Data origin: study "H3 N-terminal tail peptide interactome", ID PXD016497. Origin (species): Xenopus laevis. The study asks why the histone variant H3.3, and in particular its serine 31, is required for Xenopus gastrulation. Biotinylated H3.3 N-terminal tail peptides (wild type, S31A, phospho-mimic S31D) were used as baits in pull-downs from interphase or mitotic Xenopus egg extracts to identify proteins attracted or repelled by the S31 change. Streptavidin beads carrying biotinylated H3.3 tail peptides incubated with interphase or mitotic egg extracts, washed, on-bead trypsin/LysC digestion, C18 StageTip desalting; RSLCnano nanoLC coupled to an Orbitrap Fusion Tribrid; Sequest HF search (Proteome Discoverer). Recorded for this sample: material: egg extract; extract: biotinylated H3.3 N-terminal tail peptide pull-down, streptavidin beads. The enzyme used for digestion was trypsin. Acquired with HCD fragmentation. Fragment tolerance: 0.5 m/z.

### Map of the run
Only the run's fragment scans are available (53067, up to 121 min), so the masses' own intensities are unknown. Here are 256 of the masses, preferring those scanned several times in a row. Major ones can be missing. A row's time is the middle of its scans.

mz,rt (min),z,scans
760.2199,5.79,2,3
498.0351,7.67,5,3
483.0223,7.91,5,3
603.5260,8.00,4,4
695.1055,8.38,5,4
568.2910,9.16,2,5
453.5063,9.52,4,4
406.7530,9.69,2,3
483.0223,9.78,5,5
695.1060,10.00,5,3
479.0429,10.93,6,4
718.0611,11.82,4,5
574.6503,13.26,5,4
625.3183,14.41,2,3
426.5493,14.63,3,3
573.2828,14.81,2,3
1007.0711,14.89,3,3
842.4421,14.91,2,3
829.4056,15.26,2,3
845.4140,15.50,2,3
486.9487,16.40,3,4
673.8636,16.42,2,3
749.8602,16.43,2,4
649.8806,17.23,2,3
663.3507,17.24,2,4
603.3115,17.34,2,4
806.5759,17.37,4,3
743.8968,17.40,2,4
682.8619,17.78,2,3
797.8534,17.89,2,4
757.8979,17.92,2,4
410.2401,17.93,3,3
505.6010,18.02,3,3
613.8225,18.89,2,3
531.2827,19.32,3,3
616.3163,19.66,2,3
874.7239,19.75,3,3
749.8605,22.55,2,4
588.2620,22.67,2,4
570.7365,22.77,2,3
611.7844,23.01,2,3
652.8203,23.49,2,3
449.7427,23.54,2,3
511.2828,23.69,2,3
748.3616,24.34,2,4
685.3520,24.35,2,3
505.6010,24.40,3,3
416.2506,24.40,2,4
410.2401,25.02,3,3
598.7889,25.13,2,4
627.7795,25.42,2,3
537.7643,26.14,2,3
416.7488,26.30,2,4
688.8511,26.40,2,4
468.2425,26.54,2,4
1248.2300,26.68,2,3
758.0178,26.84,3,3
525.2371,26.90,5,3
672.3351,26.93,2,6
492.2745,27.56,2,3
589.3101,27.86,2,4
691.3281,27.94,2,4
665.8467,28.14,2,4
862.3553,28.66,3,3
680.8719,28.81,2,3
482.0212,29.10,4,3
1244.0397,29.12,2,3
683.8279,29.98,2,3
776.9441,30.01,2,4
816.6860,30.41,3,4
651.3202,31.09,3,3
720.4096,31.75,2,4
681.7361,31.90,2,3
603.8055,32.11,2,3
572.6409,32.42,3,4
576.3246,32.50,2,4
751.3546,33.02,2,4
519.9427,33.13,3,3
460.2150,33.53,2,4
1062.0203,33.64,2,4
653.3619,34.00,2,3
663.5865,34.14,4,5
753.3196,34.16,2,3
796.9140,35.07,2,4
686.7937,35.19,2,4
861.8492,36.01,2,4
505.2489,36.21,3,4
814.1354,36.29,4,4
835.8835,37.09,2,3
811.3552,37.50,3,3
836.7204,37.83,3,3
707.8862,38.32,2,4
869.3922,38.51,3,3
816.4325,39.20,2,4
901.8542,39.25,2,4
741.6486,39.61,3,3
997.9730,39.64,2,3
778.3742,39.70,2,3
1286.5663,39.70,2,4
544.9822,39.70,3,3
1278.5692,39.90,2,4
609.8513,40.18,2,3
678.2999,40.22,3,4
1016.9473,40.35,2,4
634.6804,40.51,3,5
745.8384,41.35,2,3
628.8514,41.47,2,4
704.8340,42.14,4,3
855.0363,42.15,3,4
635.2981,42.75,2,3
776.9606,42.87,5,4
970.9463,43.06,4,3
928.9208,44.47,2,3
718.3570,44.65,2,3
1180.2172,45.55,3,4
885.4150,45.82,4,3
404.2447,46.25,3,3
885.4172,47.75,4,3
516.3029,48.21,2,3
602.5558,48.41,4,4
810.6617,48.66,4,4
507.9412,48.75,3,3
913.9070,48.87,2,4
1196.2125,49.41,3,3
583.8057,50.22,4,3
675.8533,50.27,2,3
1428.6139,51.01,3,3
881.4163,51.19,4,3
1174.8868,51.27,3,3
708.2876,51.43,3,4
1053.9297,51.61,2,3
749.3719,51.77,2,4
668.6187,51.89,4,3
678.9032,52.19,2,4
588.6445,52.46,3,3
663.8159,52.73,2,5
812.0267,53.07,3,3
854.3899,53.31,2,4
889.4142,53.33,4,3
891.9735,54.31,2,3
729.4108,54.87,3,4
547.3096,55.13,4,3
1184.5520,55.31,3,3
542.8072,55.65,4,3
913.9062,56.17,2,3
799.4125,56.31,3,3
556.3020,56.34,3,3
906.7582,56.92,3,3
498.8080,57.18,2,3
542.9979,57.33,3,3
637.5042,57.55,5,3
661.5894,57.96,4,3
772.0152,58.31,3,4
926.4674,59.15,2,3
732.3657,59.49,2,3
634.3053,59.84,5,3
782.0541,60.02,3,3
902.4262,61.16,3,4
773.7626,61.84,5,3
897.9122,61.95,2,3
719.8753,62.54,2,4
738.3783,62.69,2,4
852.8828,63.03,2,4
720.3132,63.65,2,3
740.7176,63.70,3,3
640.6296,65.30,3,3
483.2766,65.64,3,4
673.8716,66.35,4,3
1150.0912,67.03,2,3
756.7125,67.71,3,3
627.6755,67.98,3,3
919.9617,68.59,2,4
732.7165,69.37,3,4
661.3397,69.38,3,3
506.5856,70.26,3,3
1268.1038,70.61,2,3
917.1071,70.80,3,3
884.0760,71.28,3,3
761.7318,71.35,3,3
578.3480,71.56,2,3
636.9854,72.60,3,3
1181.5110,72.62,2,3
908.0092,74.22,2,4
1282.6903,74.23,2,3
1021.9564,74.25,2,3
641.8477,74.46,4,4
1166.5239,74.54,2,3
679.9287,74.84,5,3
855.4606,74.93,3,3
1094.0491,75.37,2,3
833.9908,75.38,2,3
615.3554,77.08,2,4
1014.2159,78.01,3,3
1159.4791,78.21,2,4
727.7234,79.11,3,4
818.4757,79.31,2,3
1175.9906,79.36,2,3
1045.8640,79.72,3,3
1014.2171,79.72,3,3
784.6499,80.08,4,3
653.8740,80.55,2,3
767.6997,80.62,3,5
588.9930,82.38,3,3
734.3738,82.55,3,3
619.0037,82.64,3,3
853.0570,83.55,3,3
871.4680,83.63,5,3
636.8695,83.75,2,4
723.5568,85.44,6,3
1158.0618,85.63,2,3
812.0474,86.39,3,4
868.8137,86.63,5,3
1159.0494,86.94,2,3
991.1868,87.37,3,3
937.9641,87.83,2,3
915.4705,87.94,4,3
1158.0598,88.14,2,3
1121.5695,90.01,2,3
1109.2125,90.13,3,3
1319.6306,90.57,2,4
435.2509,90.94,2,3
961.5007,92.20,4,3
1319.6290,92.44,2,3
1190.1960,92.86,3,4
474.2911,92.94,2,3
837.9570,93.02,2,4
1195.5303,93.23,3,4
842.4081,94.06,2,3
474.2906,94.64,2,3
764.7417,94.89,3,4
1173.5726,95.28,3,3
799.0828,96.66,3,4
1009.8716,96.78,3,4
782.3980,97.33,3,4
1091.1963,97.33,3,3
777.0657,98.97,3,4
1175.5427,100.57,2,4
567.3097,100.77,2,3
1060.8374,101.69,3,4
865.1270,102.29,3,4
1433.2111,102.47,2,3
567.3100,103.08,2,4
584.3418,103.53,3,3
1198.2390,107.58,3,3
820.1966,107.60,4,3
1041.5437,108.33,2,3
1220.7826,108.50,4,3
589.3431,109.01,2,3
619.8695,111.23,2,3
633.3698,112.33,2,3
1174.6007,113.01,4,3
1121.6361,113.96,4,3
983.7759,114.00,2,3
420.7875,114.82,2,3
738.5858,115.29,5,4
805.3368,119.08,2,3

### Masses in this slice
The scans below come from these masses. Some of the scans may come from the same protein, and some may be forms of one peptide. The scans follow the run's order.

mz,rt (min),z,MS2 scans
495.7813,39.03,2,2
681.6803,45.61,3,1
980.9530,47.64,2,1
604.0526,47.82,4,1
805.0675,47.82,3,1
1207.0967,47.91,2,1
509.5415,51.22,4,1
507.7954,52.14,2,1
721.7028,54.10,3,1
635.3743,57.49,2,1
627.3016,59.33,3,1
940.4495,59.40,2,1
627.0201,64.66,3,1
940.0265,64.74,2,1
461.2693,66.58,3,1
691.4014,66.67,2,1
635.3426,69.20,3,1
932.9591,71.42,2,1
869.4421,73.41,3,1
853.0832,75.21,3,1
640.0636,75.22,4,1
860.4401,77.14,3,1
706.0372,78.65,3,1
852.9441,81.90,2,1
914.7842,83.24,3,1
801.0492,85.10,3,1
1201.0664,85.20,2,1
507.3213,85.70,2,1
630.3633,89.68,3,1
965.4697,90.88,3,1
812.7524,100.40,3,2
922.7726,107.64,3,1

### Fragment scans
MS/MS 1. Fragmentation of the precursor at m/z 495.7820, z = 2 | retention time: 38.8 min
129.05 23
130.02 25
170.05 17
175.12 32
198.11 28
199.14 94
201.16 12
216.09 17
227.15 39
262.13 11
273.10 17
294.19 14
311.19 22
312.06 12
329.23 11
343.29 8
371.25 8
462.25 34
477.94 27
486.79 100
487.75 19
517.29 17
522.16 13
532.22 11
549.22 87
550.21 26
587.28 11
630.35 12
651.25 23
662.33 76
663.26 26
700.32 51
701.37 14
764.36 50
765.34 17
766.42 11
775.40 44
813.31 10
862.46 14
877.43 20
Putative peptide: QSILSSLSR
Estimated confidence: 99%
Peak labels:
y1	175.12
b2-H2O	198.11
b2	216.09
y2	262.13
b3-H2O	311.19
b3	329.23
y4	462.25
precursor-H2O^2	486.79
y5-NH3	532.22
y5	549.22
y5 isotope	550.21
y6	662.33
y6 isotope	663.26
y7	775.40
y8	862.46

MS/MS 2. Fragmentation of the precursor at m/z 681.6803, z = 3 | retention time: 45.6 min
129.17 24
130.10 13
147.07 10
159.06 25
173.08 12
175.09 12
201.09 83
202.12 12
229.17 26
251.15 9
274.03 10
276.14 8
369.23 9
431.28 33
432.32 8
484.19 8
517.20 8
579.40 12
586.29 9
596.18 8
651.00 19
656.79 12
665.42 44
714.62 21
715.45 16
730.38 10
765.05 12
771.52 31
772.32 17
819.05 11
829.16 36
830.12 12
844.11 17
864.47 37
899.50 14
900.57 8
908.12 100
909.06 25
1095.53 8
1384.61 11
Putative peptide: DLSADLVGCQRLPEDQRK
Estimated confidence: 99%
Peak labels:
y1-H2O	129.17
y1	147.07
a2	201.09
b2	229.17
y4^2	274.03
b4-H2O	369.23
y3	431.28
y3 isotope	432.32
b5-H2O	484.19
y11^2	665.42
b7 or y12^2	714.62
b8 or y13^2	771.52
y14^2	829.16
y15^2	864.47
y16^2	908.12

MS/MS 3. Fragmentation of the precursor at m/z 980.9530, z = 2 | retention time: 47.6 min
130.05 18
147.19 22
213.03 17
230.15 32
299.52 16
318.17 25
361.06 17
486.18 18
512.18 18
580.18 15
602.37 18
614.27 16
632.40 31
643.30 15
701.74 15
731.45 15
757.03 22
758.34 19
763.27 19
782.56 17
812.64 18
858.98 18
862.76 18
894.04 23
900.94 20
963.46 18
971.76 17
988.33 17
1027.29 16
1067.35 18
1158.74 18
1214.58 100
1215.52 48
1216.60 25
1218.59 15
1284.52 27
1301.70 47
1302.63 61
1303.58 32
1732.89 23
Putative peptide: TQDDSLSPEEQELQDVK
Estimated confidence: 99%
Peak labels:
y1-NH3	130.05
y1	147.19
b2-NH3	213.03
b2	230.15
y3	361.06
y5	602.37
a6	632.40
b6-NH3	643.30
y6	731.45
precursor-H2O^2	971.76
y10	1214.58
y10 isotope	1215.52
y11	1301.70

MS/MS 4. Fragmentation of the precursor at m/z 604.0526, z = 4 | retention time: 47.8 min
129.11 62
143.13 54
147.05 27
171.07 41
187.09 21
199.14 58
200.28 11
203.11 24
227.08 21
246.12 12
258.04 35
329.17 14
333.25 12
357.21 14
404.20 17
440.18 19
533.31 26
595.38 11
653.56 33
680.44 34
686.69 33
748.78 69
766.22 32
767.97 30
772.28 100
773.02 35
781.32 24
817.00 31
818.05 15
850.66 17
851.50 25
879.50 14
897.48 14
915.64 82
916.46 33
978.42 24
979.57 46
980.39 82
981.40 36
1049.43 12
Putative peptide: VAADVKEYERENIDTFEASVK
Estimated confidence: 99%
Peak labels:
y1-H2O	129.11
a2	143.13
y1	147.05
b2	171.07
y4^2	203.11
y2	246.12
a4	329.17
y3	333.25
b4 or b7^2	357.21
y4	404.20
y5	533.31
y16^3	653.56
y6	680.44
y17^3	686.69
y20^3	772.28
y7	781.32
b14^2	817.00
y14^2	850.66
y15^2	915.64
y16^2	979.57

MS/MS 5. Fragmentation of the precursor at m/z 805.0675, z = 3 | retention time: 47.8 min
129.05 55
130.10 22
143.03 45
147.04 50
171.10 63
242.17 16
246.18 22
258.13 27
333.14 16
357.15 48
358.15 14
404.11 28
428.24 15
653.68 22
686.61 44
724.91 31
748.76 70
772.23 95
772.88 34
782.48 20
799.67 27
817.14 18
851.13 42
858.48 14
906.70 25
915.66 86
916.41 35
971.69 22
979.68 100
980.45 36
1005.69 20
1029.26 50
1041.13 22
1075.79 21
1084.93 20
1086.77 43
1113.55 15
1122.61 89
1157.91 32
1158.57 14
The same neutral mass as scan 4, at another charge and at about the same time. Shared peaks include that scan's y3, y4, y14^2, y15^2, y16^2, y16^3, y17^3 and y20^3.
Putative peptide: VAADVKEYERENIDTFEASVK
Estimated confidence: 99%
Peak labels:
y1-H2O	129.05
a2	143.03
y1	147.04
b2	171.10
b3	242.17
y2	246.18
y3	333.14
b4	357.15
b4 isotope	358.15
y4	404.11
a5	428.24
y16^3	653.68
y17^3	686.61
y18^3	724.91
y19^3	748.76
y20^3	772.23
b14^2	817.14
y14^2	851.13
b15-H2O^2 or b8-H2O	858.48
y15^2	915.66
y16^2	979.68
b17^2	1005.69
y17^2	1029.26
b18^2	1041.13
b19-H2O^2 or b19-NH3^2	1075.79
b19^2	1084.93
y18^2	1086.77
y20^2	1157.91

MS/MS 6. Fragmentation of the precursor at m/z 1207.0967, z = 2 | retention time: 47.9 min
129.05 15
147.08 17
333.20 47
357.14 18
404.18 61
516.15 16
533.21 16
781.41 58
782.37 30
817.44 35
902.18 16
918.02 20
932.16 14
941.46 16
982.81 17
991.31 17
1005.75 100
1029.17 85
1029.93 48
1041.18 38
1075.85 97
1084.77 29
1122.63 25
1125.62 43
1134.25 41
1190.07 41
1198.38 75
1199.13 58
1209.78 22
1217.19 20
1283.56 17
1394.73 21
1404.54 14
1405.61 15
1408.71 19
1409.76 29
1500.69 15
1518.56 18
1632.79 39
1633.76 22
Same neutral mass as scan 5, at another charge and at about the same time. Recurring here: scan 5's b4, b17^2, b18^2, b19^2, y1, y3, y4 and y17^2.
Putative peptide: VAADVKEYERENIDTFEASVK
Estimated confidence: 90%
Peak labels:
y1-H2O	129.05
y1	147.08
y3	333.20
b4	357.14
y4	404.18
y5	533.21
y7	781.41
y7 isotope	782.37
b17^2	1005.75
y17^2	1029.17
b18^2	1041.18
b19^2	1084.77
b20^2	1134.25
precursor-H2O^2	1198.38
b12	1404.54
b12 isotope	1405.61
y12	1408.71
b13-NH3	1500.69
b14	1632.79
b14 isotope	1633.76

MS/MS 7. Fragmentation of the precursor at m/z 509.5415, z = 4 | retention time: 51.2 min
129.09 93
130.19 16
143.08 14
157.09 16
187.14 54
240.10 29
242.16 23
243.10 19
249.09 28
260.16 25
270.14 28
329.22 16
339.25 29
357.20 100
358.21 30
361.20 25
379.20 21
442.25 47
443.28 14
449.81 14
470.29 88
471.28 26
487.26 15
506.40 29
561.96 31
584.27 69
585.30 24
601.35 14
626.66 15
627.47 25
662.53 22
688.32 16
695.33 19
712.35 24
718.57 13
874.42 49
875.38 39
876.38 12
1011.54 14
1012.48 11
Putative peptide: RISINQALQHPFIQEKI
Estimated confidence: 99%
Peak labels:
a1	129.09
a2 or y2-H2O	242.16
y2	260.16
b2	270.14
a3	329.22
b3-H2O	339.25
b3	357.20
b3 isotope	358.21
y11^3 or a4	442.25
b4	470.29
b4 isotope	471.28
y8^2	506.40
b5	584.27
b5 isotope	585.30
y11^2	662.53
b6-NH3	695.33
b6	712.35
y7	874.42
y8	1011.54
y8 isotope	1012.48

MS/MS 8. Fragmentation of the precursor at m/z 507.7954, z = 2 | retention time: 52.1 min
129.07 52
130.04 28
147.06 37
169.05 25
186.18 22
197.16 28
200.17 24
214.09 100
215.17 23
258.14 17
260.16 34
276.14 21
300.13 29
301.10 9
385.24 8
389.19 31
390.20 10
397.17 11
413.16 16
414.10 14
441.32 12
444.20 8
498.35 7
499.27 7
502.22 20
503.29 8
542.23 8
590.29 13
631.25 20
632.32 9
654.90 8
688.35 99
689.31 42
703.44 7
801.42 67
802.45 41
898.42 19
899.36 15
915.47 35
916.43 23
Putative peptide: VNIGEILEK
Estimated confidence: 99%
Peak labels:
y1-H2O	129.07
y1	147.06
a2	186.18
b2-NH3	197.16
b2	214.09
y2-H2O	258.14
y2	276.14
y3	389.19
y3 isotope	390.20
y4	502.22
y4 isotope	503.29
y5	631.25
y5 isotope	632.32
y6	688.35
y6 isotope	689.31
y7	801.42
y7 isotope	802.45
y8-NH3	898.42
y8	915.47
y8 isotope	916.43

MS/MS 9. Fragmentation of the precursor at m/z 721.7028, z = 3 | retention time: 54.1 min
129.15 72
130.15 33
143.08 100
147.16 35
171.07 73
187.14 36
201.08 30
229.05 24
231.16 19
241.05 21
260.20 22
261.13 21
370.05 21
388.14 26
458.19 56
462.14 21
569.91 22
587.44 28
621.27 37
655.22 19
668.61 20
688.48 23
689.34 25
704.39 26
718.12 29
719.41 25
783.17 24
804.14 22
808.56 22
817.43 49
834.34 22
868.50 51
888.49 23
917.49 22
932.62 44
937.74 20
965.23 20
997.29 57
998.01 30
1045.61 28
Putative peptide: AVEEEMVTTKEVVMEPTLK
Estimated confidence: 99%
Peak labels:
y1-H2O	129.15
a2	143.08
y1	147.16
b2	171.07
y2	260.20
y4	458.19
y5 or y10^2	587.44
y12^2	688.48
b6	689.34
y7	817.43
y16^2	932.62
y17^2	997.29
y9	1045.61

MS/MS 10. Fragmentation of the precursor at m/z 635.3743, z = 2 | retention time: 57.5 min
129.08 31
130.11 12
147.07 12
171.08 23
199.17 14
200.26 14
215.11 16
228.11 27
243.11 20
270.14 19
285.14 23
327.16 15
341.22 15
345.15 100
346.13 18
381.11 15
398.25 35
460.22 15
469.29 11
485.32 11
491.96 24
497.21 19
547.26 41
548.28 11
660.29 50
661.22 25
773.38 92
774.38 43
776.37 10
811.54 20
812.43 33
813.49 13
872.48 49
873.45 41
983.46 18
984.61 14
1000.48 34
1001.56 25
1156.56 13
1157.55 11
Putative peptide: LGVQVIISDPTK
Estimated confidence: 99%
Peak labels:
y1-H2O	129.08
y1	147.07
b2	171.08
b3	270.14
y3-H2O	327.16
y3	345.15
b4-NH3	381.11
b4	398.25
y4	460.22
a5	469.29
y9-H2O^2	491.96
b5	497.21
y5	547.26
y5 isotope	548.28
y6	660.29
y6 isotope	661.22
y7	773.38
y7 isotope	774.38
y8	872.48
y9-NH3	983.46
y9-NH3 isotope	984.61
y9	1000.48
y9 isotope	1001.56
y11	1156.56
y11 isotope	1157.55

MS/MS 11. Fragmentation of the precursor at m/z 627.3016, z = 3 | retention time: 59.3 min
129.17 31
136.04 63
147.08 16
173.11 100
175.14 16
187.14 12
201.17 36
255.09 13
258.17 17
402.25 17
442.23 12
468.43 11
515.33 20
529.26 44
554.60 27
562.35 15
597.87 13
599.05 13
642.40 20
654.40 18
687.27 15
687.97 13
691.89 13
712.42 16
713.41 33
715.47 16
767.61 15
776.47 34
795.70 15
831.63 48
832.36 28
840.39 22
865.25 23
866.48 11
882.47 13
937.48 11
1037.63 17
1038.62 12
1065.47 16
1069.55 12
Putative peptide: SLQEDLEEAGKEFQEK
Estimated confidence: 99%
Peak labels:
y1-H2O	129.17
y1	147.08
a2	173.11
b2	201.17
y2-H2O	258.17
y10^2	597.87
y11^2	654.40
y13^2	776.47
y14^2	840.39
y7	865.25
y9	1065.47

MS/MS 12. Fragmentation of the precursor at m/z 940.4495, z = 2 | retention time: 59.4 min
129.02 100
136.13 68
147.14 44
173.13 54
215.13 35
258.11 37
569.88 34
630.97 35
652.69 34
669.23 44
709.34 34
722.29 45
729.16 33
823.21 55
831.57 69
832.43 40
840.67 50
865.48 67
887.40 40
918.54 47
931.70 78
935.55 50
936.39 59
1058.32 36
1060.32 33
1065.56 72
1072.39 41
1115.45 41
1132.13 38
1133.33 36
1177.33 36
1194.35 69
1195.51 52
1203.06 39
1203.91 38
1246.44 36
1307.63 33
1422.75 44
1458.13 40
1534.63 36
The same neutral mass as scan 11, at another charge and at about the same time. Recurring here: scan 11's y1, y7, y9 and y14^2.
Putative peptide: SLQEDLEEAGKEFQEK
Estimated confidence: 99%
Peak labels:
y1	147.14
a2	173.13
b6-NH3	669.23
y14^2	840.67
y7	865.48
precursor-H2O^2	931.70
y8	936.39
y9	1065.56
b10	1072.39
y10	1194.35
y10 isotope	1195.51
y11	1307.63
y12	1422.75

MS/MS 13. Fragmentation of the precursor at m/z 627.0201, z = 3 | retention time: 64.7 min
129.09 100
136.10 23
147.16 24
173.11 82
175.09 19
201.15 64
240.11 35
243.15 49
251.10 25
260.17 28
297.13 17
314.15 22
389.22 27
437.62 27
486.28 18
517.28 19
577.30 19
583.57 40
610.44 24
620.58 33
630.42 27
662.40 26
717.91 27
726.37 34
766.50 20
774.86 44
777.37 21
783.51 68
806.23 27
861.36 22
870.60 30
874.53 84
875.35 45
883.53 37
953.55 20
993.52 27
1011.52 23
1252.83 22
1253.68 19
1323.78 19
Against scan 7, this peptide measures about 156.10 Da lighter. Recurring here: that scan's y2, y7, y8 and y11^2. Shifted by that mass: scan 7's b3 to 201.15 (b2 here), b4 to 314.15 (b3 here).
Putative peptide: ISINQALQHPFIQEKI
Estimated confidence: 99%
Peak labels:
a2	173.11
b2	201.15
y2-NH3	243.15
y2	260.17
b3	314.15
y3	389.22
y4	517.28
b15^3	583.57
y5	630.42
y11^2	662.40
y12^2	726.37
y6	777.37
y13^2	783.51
y7	874.53
y7 isotope	875.35
y15^2	883.53
y8	1011.52
y10	1252.83
y10 isotope	1253.68
y11	1323.78

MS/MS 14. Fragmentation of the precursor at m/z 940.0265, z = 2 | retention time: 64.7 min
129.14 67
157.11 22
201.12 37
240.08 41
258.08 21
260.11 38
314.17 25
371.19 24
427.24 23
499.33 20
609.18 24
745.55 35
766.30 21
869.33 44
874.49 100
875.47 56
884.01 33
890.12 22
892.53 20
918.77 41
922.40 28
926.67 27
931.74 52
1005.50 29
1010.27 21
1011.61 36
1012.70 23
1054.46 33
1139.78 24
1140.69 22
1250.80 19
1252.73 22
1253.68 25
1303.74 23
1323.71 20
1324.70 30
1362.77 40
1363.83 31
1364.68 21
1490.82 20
The same neutral mass as scan 13, at another charge and at about the same time. The peaks in common include that scan's b2, b3, y2, y7, y8, y10 and y11.
Putative peptide: ISINQALQHPFIQEKI
Estimated confidence: 99%
Peak labels:
b2	201.12
y2	260.11
b3	314.17
y3-H2O	371.19
y4-H2O	499.33
b6-H2O	609.18
y7	874.49
y7 isotope	875.47
b9	1005.50
y8	1011.61
y8 isotope	1012.70
y9	1139.78
y9 isotope	1140.69
y10	1252.73
y11	1323.71
b12	1362.77
b12 isotope	1363.83
b13	1490.82

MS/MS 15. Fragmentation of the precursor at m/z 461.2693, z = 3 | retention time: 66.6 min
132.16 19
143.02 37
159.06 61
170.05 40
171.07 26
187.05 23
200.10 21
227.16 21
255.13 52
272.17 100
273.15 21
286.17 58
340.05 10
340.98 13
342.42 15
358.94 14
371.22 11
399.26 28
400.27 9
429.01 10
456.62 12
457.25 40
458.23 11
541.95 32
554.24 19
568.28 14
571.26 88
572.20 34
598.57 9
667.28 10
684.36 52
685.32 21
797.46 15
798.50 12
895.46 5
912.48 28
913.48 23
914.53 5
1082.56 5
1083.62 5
Putative peptide: WIGLDLLNGKPR
Estimated confidence: 99%
Peak labels:
Imm-W	159.06
y2-NH3	255.13
y2	272.17
y5^2	286.17
y7^2	399.26
y3	400.27
y8^2	456.62
y4	457.25
y4 isotope	458.23
y10^2	541.95
y5-NH3	554.24
b5-NH3	568.28
y5	571.26
y5 isotope	572.20
y11^2	598.57
y6	684.36
y6 isotope	685.32
y7	797.46
y8-NH3	895.46
y8	912.48
y10	1082.56

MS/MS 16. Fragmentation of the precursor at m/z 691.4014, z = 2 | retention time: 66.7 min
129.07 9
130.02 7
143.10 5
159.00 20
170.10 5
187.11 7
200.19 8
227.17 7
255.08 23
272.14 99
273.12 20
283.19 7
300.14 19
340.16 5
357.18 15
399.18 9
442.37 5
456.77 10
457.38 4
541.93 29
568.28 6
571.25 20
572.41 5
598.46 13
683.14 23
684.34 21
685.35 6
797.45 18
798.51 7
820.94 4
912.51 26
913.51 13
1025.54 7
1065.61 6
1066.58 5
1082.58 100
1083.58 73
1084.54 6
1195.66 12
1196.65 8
Same neutral mass as scan 15, at another charge and at about the same time. The peaks in common include scan 15's y6, y7, y7^2, y8, y8^2, y10, y10^2 and y11^2.
Putative peptide: WIGLDLLNGKPR
Estimated confidence: 99%
Peak labels:
y2-NH3	255.08
y2 or a2	272.14
b2-NH3	283.19
b2	300.14
b3-NH3	340.16
b3	357.18
y7^2	399.18
a4	442.37
y8^2	456.77
y4	457.38
y10^2	541.93
b5-NH3	568.28
y5	571.25
y5 isotope	572.41
y11^2	598.46
precursor-NH3^2	683.14
y6	684.34
y6 isotope	685.35
y7	797.45
y7 isotope	798.51
y8	912.51
y8 isotope	913.51
y9	1025.54
y10-NH3	1065.61
y10-NH3 isotope	1066.58
y10	1082.58
y10 isotope	1083.58
y11	1195.66
y11 isotope	1196.65

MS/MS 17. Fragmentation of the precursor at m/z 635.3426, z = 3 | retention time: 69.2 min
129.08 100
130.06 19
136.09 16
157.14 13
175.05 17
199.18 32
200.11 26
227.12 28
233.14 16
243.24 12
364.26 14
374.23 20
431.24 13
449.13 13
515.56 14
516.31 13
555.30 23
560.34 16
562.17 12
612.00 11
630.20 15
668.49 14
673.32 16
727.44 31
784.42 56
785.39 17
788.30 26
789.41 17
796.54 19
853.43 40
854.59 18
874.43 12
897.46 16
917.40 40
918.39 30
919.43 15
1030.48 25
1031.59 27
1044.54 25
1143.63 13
Putative peptide: AKLDDFALLEDLEKQR
Estimated confidence: 99%
Peak labels:
b3^2 or y1-H2O	157.14
y1	175.05
y3	431.24
y8^2	515.56
y4	560.34
y15^3	612.00
y5	673.32
y6	788.30
y13^2	796.54
y14^2	853.43
b8	874.43
y7	917.40
y8	1030.48
y9	1143.63

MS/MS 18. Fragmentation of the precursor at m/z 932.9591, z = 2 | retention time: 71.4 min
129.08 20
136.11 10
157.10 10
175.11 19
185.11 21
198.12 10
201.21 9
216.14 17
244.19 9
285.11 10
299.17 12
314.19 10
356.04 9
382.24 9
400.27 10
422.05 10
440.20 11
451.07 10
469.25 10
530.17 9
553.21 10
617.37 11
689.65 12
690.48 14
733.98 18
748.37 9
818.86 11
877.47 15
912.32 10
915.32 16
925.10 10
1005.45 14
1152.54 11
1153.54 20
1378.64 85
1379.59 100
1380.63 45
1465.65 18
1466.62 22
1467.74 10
Putative peptide: LANTSPEFQEMSLLER
Estimated confidence: 99%
Peak labels:
a2 or y1-H2O	157.10
y1	175.11
b2	185.11
b3	299.17
b4-H2O	382.24
b4	400.27
b5-H2O	469.25
y4	530.17
y5	617.37
y6	748.37
y7	877.47
y8	1005.45
y9	1152.54
y11	1378.64
y12	1465.65

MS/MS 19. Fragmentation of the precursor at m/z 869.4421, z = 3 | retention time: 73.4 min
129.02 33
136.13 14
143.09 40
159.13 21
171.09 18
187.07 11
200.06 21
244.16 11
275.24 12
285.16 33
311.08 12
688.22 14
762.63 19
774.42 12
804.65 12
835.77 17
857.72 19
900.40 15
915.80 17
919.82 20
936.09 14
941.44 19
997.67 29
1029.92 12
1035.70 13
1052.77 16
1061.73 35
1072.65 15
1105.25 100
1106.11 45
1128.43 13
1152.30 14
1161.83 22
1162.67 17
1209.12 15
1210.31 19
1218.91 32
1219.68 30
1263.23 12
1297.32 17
Putative peptide: GINLSEYVIRGDDEEWNEVLKK
Estimated confidence: 90%
Peak labels:
y1-H2O	129.02
Imm-Y	136.13
a2	143.09
Imm-W	159.13
b2	171.09
y4^2	244.16
y2	275.24
b3	285.16
y15^2	915.80
y17-H2O^2	1052.77
y17^2	1061.73
y18^2	1105.25
y19^2	1161.83
y20^2	1218.91

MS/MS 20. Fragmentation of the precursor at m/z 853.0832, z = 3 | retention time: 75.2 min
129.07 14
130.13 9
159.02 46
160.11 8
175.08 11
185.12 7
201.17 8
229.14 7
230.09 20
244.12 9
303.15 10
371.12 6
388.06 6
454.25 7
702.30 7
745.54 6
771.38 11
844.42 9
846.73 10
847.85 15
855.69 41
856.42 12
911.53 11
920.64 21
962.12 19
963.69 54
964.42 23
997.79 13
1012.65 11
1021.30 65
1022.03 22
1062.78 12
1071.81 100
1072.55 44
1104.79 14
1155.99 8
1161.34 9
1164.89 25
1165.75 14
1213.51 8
Putative peptide: DNWTDSEGYYRVNIGEILEKR
Estimated confidence: 90%
Peak labels:
Imm-W	159.02
y1	175.08
b2	230.09
y2	303.15
a3	388.06
b6-NH3	702.30
y12^2	745.54
y7	844.42
y14^2	855.69
y16^2	963.69
y17^2	1021.30
y18^2	1071.81
y19^2	1164.89
b10-H2O or y20-NH3^2	1213.51

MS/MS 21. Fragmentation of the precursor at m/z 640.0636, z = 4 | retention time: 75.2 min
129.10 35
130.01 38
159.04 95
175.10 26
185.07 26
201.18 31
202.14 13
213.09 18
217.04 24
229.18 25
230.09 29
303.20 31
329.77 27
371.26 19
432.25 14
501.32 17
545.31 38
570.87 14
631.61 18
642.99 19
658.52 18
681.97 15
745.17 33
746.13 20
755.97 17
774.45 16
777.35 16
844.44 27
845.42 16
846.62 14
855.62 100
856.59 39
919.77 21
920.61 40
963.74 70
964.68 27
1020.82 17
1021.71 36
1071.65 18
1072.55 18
Same neutral mass as scan 20, in a different charge state and at about the same time. Recurring here: that scan's b2, y1, y2, y7, y12^2, y14^2, y16^2 and y17^2.
Putative peptide: DNWTDSEGYYRVNIGEILEKR
Estimated confidence: 99%
Peak labels:
Imm-W	159.04
y1	175.10
b2-NH3	213.09
b2	230.09
y2	303.20
y5^2	329.77
y3	432.25
y4	545.31
y14^3	570.87
y16^3	642.99
y5	658.52
y12^2	745.17
y7	844.44
y7 isotope	845.42
y14^2	855.62
y16^2	963.74
y17^2	1020.82
y9	1071.65

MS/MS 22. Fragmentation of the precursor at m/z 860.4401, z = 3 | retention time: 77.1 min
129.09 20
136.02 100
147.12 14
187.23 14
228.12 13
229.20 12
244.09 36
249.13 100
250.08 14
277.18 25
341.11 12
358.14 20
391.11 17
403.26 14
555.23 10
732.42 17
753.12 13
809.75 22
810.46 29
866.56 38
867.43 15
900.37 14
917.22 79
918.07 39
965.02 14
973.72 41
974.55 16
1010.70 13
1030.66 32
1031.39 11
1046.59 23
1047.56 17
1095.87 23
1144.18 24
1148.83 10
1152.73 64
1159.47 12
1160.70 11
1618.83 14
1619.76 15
Putative peptide: YINENLTINTDELGKECLLNAAK
Estimated confidence: 99%
Peak labels:
y1-H2O	129.09
Imm-Y	136.02
y1	147.12
a2	249.13
b2	277.18
b3	391.11
y4	403.26
y7	732.42
y14^2	753.12
y15^2	809.75
y16^2	866.56
y17^2	917.22
y18^2	973.72
y19^2	1030.66
y10	1046.59
y15	1618.83
y15 isotope	1619.76

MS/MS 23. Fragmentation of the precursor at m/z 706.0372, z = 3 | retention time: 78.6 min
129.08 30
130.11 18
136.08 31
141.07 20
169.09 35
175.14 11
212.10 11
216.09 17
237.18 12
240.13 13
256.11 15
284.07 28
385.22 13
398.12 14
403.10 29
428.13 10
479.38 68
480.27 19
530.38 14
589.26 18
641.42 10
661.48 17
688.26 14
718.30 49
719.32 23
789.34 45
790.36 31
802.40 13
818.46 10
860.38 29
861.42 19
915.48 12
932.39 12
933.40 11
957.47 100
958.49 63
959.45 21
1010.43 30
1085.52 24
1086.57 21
Putative peptide: SGYNLAVLNVGAPAAGMNAAVR
Estimated confidence: 90%
Peak labels:
Imm-Y	136.08
y1	175.14
y2-H2O	256.11
y4-H2O	398.12
y10^2	479.38
y5	530.38
b6-NH3	589.26
b7-NH3	688.26
y7	718.30
y7 isotope	719.32
y8	789.34
b8	818.46
y9	860.38
y9 isotope	861.42
b9-NH3	915.48
b9	932.39
y10	957.47
y10 isotope	958.49
y12	1085.52

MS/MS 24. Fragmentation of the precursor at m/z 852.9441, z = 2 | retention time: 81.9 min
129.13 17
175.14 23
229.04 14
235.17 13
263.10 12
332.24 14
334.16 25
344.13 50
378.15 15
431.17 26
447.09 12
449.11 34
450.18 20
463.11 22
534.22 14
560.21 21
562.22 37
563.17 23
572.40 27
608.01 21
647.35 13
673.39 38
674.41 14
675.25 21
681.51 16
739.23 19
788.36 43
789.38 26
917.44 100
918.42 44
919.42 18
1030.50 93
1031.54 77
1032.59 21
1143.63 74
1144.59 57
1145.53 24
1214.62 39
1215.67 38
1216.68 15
Relative to scan 17, the neutral mass is about 199.13 Da lighter. The peaks in common include that scan's y1, y3, y4, y5, y7, y8 and y9. Shifted by that mass: scan 17's b8 to 675.25 (b6 here).
Putative peptide: LDDFALLEDLEKQR
Estimated confidence: 99%
Peak labels:
y1	175.14
b2	229.04
b3	344.13
y3	431.17
a4	463.11
a5	534.22
y4	560.21
b5	562.22
y9^2	572.40
y10^2	608.01
a6	647.35
y5	673.39
y5 isotope	674.41
b6	675.25
y11^2	681.51
y6 or b7	788.36
y7	917.44
y7 isotope	918.42
y8	1030.50
y8 isotope	1031.54
y9	1143.63
y9 isotope	1144.59
y10	1214.62

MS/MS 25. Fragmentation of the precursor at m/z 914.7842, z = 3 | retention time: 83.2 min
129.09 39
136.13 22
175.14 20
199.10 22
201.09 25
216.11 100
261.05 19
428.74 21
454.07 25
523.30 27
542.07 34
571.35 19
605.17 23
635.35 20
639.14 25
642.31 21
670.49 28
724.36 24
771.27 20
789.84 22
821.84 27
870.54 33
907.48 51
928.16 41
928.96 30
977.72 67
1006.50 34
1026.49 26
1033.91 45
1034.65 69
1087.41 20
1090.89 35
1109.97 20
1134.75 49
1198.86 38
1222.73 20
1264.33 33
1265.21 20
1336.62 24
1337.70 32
Putative peptide: SQMESILVNGYALNCIVGSQSMNKR
Estimated confidence: 99%
Peak labels:
Imm-Y	136.13
y1	175.14
b2-NH3	199.10
b2	216.11
y5	635.35
b7-H2O	771.27
b8-H2O or y16^2	870.54
y8	907.48
y17^2	928.16
y18^2	977.72
y9	1006.50
y19^2	1033.91
y20^2	1090.89
y22^2	1198.86
y11 or b11	1222.73
y23^2	1264.33
y12	1336.62

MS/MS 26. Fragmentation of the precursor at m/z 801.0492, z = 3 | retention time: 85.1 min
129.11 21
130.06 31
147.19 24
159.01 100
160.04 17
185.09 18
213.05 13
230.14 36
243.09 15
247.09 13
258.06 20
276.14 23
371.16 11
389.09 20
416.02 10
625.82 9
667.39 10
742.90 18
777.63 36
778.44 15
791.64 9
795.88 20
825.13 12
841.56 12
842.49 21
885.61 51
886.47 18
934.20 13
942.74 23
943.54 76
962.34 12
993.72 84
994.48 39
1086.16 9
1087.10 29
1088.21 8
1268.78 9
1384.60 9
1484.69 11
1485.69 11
Against scan 21, the neutral mass is about 156.10 Da lighter. Shared peaks include scan 21's b2. Moved by the same mass, divided by the ion's charge: scan 21's y2 to 147.19 (y1 here), y3 to 276.14 (y2 here), y4 to 389.09 (y3 here), y12^2 to 667.39 (y11^2 here), y14^2 to 777.63 (y13^2 here).
Putative peptide: DNWTDSEGYYRVNIGEILEK
Estimated confidence: 99%
Peak labels:
y1-H2O	129.11
y1-NH3	130.06
y1	147.19
Imm-W	159.01
b2-NH3	213.05
b2	230.14
y2-H2O	258.06
y2	276.14
y3-H2O	371.16
y3	389.09
b3	416.02
y11^2	667.39
y13^2	777.63
y15^2	885.61
y16-H2O^2	934.20
y16^2	942.74
y17^2	993.72

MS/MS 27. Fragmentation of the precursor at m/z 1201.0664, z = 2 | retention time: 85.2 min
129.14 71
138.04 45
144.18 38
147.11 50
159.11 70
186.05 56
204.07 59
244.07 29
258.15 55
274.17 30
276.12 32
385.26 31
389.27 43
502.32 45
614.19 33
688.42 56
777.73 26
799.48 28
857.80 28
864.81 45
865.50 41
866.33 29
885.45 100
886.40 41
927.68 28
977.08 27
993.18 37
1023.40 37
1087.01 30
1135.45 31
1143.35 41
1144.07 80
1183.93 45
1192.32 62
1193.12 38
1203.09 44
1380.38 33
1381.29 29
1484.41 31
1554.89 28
Same neutral mass as scan 26, in a different charge state and at about the same time. Shared peaks include scan 26's y1, y2, y3, y13^2 and y15^2.
Putative peptide: DNWTDSEGYYRVNIGEILEK
Estimated confidence: 99%
Peak labels:
y1-H2O	129.14
y1	147.11
Imm-W	159.11
y2	276.12
y3	389.27
y4	502.32
b5-H2O	614.19
y6	688.42
y13^2	777.73
b14^2	857.80
y15^2	885.45
y18^2	1087.01
precursor-H2O^2	1192.32

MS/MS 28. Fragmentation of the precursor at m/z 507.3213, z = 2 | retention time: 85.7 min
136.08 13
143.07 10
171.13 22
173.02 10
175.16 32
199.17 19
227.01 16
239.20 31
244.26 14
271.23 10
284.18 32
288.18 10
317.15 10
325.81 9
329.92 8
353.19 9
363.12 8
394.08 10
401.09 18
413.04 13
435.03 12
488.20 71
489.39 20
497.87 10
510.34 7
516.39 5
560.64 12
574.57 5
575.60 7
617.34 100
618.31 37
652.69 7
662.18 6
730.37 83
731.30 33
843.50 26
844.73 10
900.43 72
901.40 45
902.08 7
Putative peptide: LGLLESLLR
Estimated confidence: 99%
Peak labels:
a2	143.07
b2	171.13
y1	175.16
y2-NH3	271.23
b3	284.18
y2	288.18
y4	488.20
y4 isotope	489.39
y5	617.34
y5 isotope	618.31
y6	730.37
y6 isotope	731.30
y7	843.50
y8	900.43
y8 isotope	901.40

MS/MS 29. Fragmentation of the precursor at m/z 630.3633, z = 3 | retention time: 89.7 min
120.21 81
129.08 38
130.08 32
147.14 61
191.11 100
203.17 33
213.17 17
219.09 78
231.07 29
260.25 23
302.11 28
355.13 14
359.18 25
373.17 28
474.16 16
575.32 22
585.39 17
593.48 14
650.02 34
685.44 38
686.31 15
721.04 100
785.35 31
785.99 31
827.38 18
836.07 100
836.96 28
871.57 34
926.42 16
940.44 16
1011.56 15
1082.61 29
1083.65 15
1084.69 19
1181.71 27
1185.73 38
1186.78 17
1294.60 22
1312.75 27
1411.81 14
Putative peptide: FATEAAITILRIDDVIK
Estimated confidence: 99%
Peak labels:
Imm-F	120.21
y1-H2O	129.08
y1	147.14
a2	191.11
b2	219.09
y2	260.25
b3-H2O	302.11
y3	359.18
y4	474.16
y10^2	593.48
y11^2	650.02
y12^2	685.44
y13^2	721.04
y14^2	785.35
y15^2	836.07
y16^2	871.57
y9	1084.69
y10	1185.73
y10 isotope	1186.78

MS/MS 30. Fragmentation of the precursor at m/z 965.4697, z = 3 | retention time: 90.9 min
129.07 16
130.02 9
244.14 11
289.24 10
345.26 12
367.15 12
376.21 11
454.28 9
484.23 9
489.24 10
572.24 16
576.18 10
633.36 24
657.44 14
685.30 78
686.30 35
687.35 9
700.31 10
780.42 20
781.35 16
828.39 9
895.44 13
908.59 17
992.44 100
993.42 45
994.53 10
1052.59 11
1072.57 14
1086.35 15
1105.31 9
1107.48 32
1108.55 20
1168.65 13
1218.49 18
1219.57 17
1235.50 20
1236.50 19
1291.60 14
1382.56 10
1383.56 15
Putative peptide: KASGDLIPWTVSEQFQDPDFGSLSGGR
Estimated confidence: 99%
Peak labels:
y3	289.24
y4	376.21
y5	489.24
b6	572.24
y6	576.18
y7	633.36
b7	685.30
b7 isotope	686.30
y8	780.42
y9	895.44
y10	992.44
y10 isotope	993.42
b10-NH3	1052.59
y20^2	1105.31
y11	1107.48
y11 isotope	1108.55
b11	1168.65
y12-NH3 or y22^2	1218.49
y12	1235.50
y12 isotope	1236.50
y13	1382.56
y26^2	1383.56

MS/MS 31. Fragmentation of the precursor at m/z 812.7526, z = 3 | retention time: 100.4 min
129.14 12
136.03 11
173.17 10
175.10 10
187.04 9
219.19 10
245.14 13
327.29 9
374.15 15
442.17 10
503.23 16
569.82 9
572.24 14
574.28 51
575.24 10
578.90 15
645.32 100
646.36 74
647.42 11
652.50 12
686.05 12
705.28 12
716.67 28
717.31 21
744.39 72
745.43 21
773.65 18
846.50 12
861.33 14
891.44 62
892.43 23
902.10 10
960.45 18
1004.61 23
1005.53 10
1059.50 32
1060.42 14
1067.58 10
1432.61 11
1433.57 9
Putative peptide: SGSLNIKEDDPFELFVAATNIR
Estimated confidence: 99%
Peak labels:
b4^2	173.17
y1	175.10
b5-NH3	442.17
y4	503.23
b11-H2O^2	569.82
b6	572.24
y5	574.28
y5 isotope	575.24
b11^2	578.90
y6	645.32
b12^2	652.50
b13^2	716.67
y7	744.39
y7 isotope	745.43
b14^2	773.65
y8	891.44
y8 isotope	892.43
y9	1004.61
y9 isotope	1005.53
b10	1059.50
b10 isotope	1060.42
b13	1432.61
b13 isotope	1433.57

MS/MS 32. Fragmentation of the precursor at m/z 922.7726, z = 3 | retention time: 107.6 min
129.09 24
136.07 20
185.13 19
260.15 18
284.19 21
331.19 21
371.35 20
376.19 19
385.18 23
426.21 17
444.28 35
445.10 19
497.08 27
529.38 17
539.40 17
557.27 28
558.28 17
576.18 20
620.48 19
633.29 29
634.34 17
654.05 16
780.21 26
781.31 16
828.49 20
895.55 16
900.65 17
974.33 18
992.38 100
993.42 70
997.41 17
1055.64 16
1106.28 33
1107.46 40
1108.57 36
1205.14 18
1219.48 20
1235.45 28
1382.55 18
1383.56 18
Compared with scan 30, this peptide measures about 128.09 Da lighter. Shared peaks include that scan's y6, y7, y8, y9, y10, y11, y12 and y13. Shifted by that mass: that scan's b6 to 444.28 (b5 here), b7 to 557.27 (b6 here).
Putative peptide: ASGDLIPWTVSEQFQDPDFGSLSGGR
Estimated confidence: 99%
Peak labels:
b4	331.19
y4	376.19
b5-H2O	426.21
b5	444.28
b6	557.27
y6	576.18
y7	633.29
y8	780.21
y8 isotope	781.31
y9	895.55
y10-H2O	974.33
y10	992.38
y10 isotope	993.42
y11	1107.46
y12	1235.45
y13	1382.55
y13 isotope	1383.56

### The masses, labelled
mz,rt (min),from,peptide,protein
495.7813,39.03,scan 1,QSILSSLSR,NAT10
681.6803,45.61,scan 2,DLSADLVGCQRLPEDQRK,prp4k.L
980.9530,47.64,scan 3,TQDDSLSPEEQELQDVK,NAT10
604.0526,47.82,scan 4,VAADVKEYERENIDTFEASVK,prp4k.L
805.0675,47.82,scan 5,VAADVKEYERENIDTFEASVK,prp4k.L
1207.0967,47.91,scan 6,VAADVKEYERENIDTFEASVK,prp4k.L
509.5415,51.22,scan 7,RISINQALQHPFIQEKI,prp4k.L
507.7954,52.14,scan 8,VNIGEILEK,prp4k.L
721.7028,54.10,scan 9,AVEEEMVTTKEVVMEPTLK,NAT10
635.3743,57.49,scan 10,LGVQVIISDPTK,tcp1.S
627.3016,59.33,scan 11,SLQEDLEEAGKEFQEK,NAT10
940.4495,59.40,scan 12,SLQEDLEEAGKEFQEK,NAT10
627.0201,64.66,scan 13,ISINQALQHPFIQEKI,prp4k.L
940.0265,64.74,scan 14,ISINQALQHPFIQEKI,prp4k.L
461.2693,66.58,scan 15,WIGLDLLNGKPR,tcp1.S
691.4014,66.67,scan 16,WIGLDLLNGKPR,tcp1.S
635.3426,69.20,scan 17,AKLDDFALLEDLEKQR,prp4k.L
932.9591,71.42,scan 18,LANTSPEFQEMSLLER,sacm1l
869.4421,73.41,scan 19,GINLSEYVIRGDDEEWNEVLKK,NAT10
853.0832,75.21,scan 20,DNWTDSEGYYRVNIGEILEKR,prp4k.L
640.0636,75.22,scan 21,DNWTDSEGYYRVNIGEILEKR,prp4k.L
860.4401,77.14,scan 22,YINENLTINTDELGKECLLNAAK,tcp1.S
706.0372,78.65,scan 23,SGYNLAVLNVGAPAAGMNAAVR,pfkm.S
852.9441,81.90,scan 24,LDDFALLEDLEKQR,prp4k.L
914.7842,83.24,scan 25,SQMESILVNGYALNCIVGSQSMNKR,tcp1.S
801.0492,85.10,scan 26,DNWTDSEGYYRVNIGEILEK,prp4k.L
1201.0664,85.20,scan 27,DNWTDSEGYYRVNIGEILEK,prp4k.L
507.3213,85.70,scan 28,LGLLESLLR,thoc2.S
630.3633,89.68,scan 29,FATEAAITILRIDDVIK,tcp1.S
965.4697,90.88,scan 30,KASGDLIPWTVSEQFQDPDFGSLSGGR,NAT10
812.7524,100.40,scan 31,SGSLNIKEDDPFELFVAATNIR,NAT10
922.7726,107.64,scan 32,ASGDLIPWTVSEQFQDPDFGSLSGGR,NAT10

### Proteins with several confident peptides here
- Scans 1, 3, 9, 11, 12, 19, 30, 31 and 32: 8 peptides of RNA cytidine acetyltransferase (NAT10, A0A974D1F3). These scans cover residues 207-228, 348-364, 713-721, 724-750, 1038-1072 and 1082-1103 of its 1146 residues.
- Scans 2, 4, 5, 6, 7, 8, 13, 14, 17, 20, 21, 24, 26 and 27: 9 peptides of Serine/threonine-protein kinase PRP4 homolog (prp4k.L, A0A974HG66). These scans cover residues 97-112, 572-592, 649-669, 937-954 and 974-990 of its 990 residues.
- Scans 10, 15, 16, 22, 25 and 29: 5 peptides of T-complex protein 1 subunit alpha (tcp1.S, Q6NTQ5). These scans cover residues 131-153, 204-228, 248-259, 485-496 and 516-532 of its 555 residues.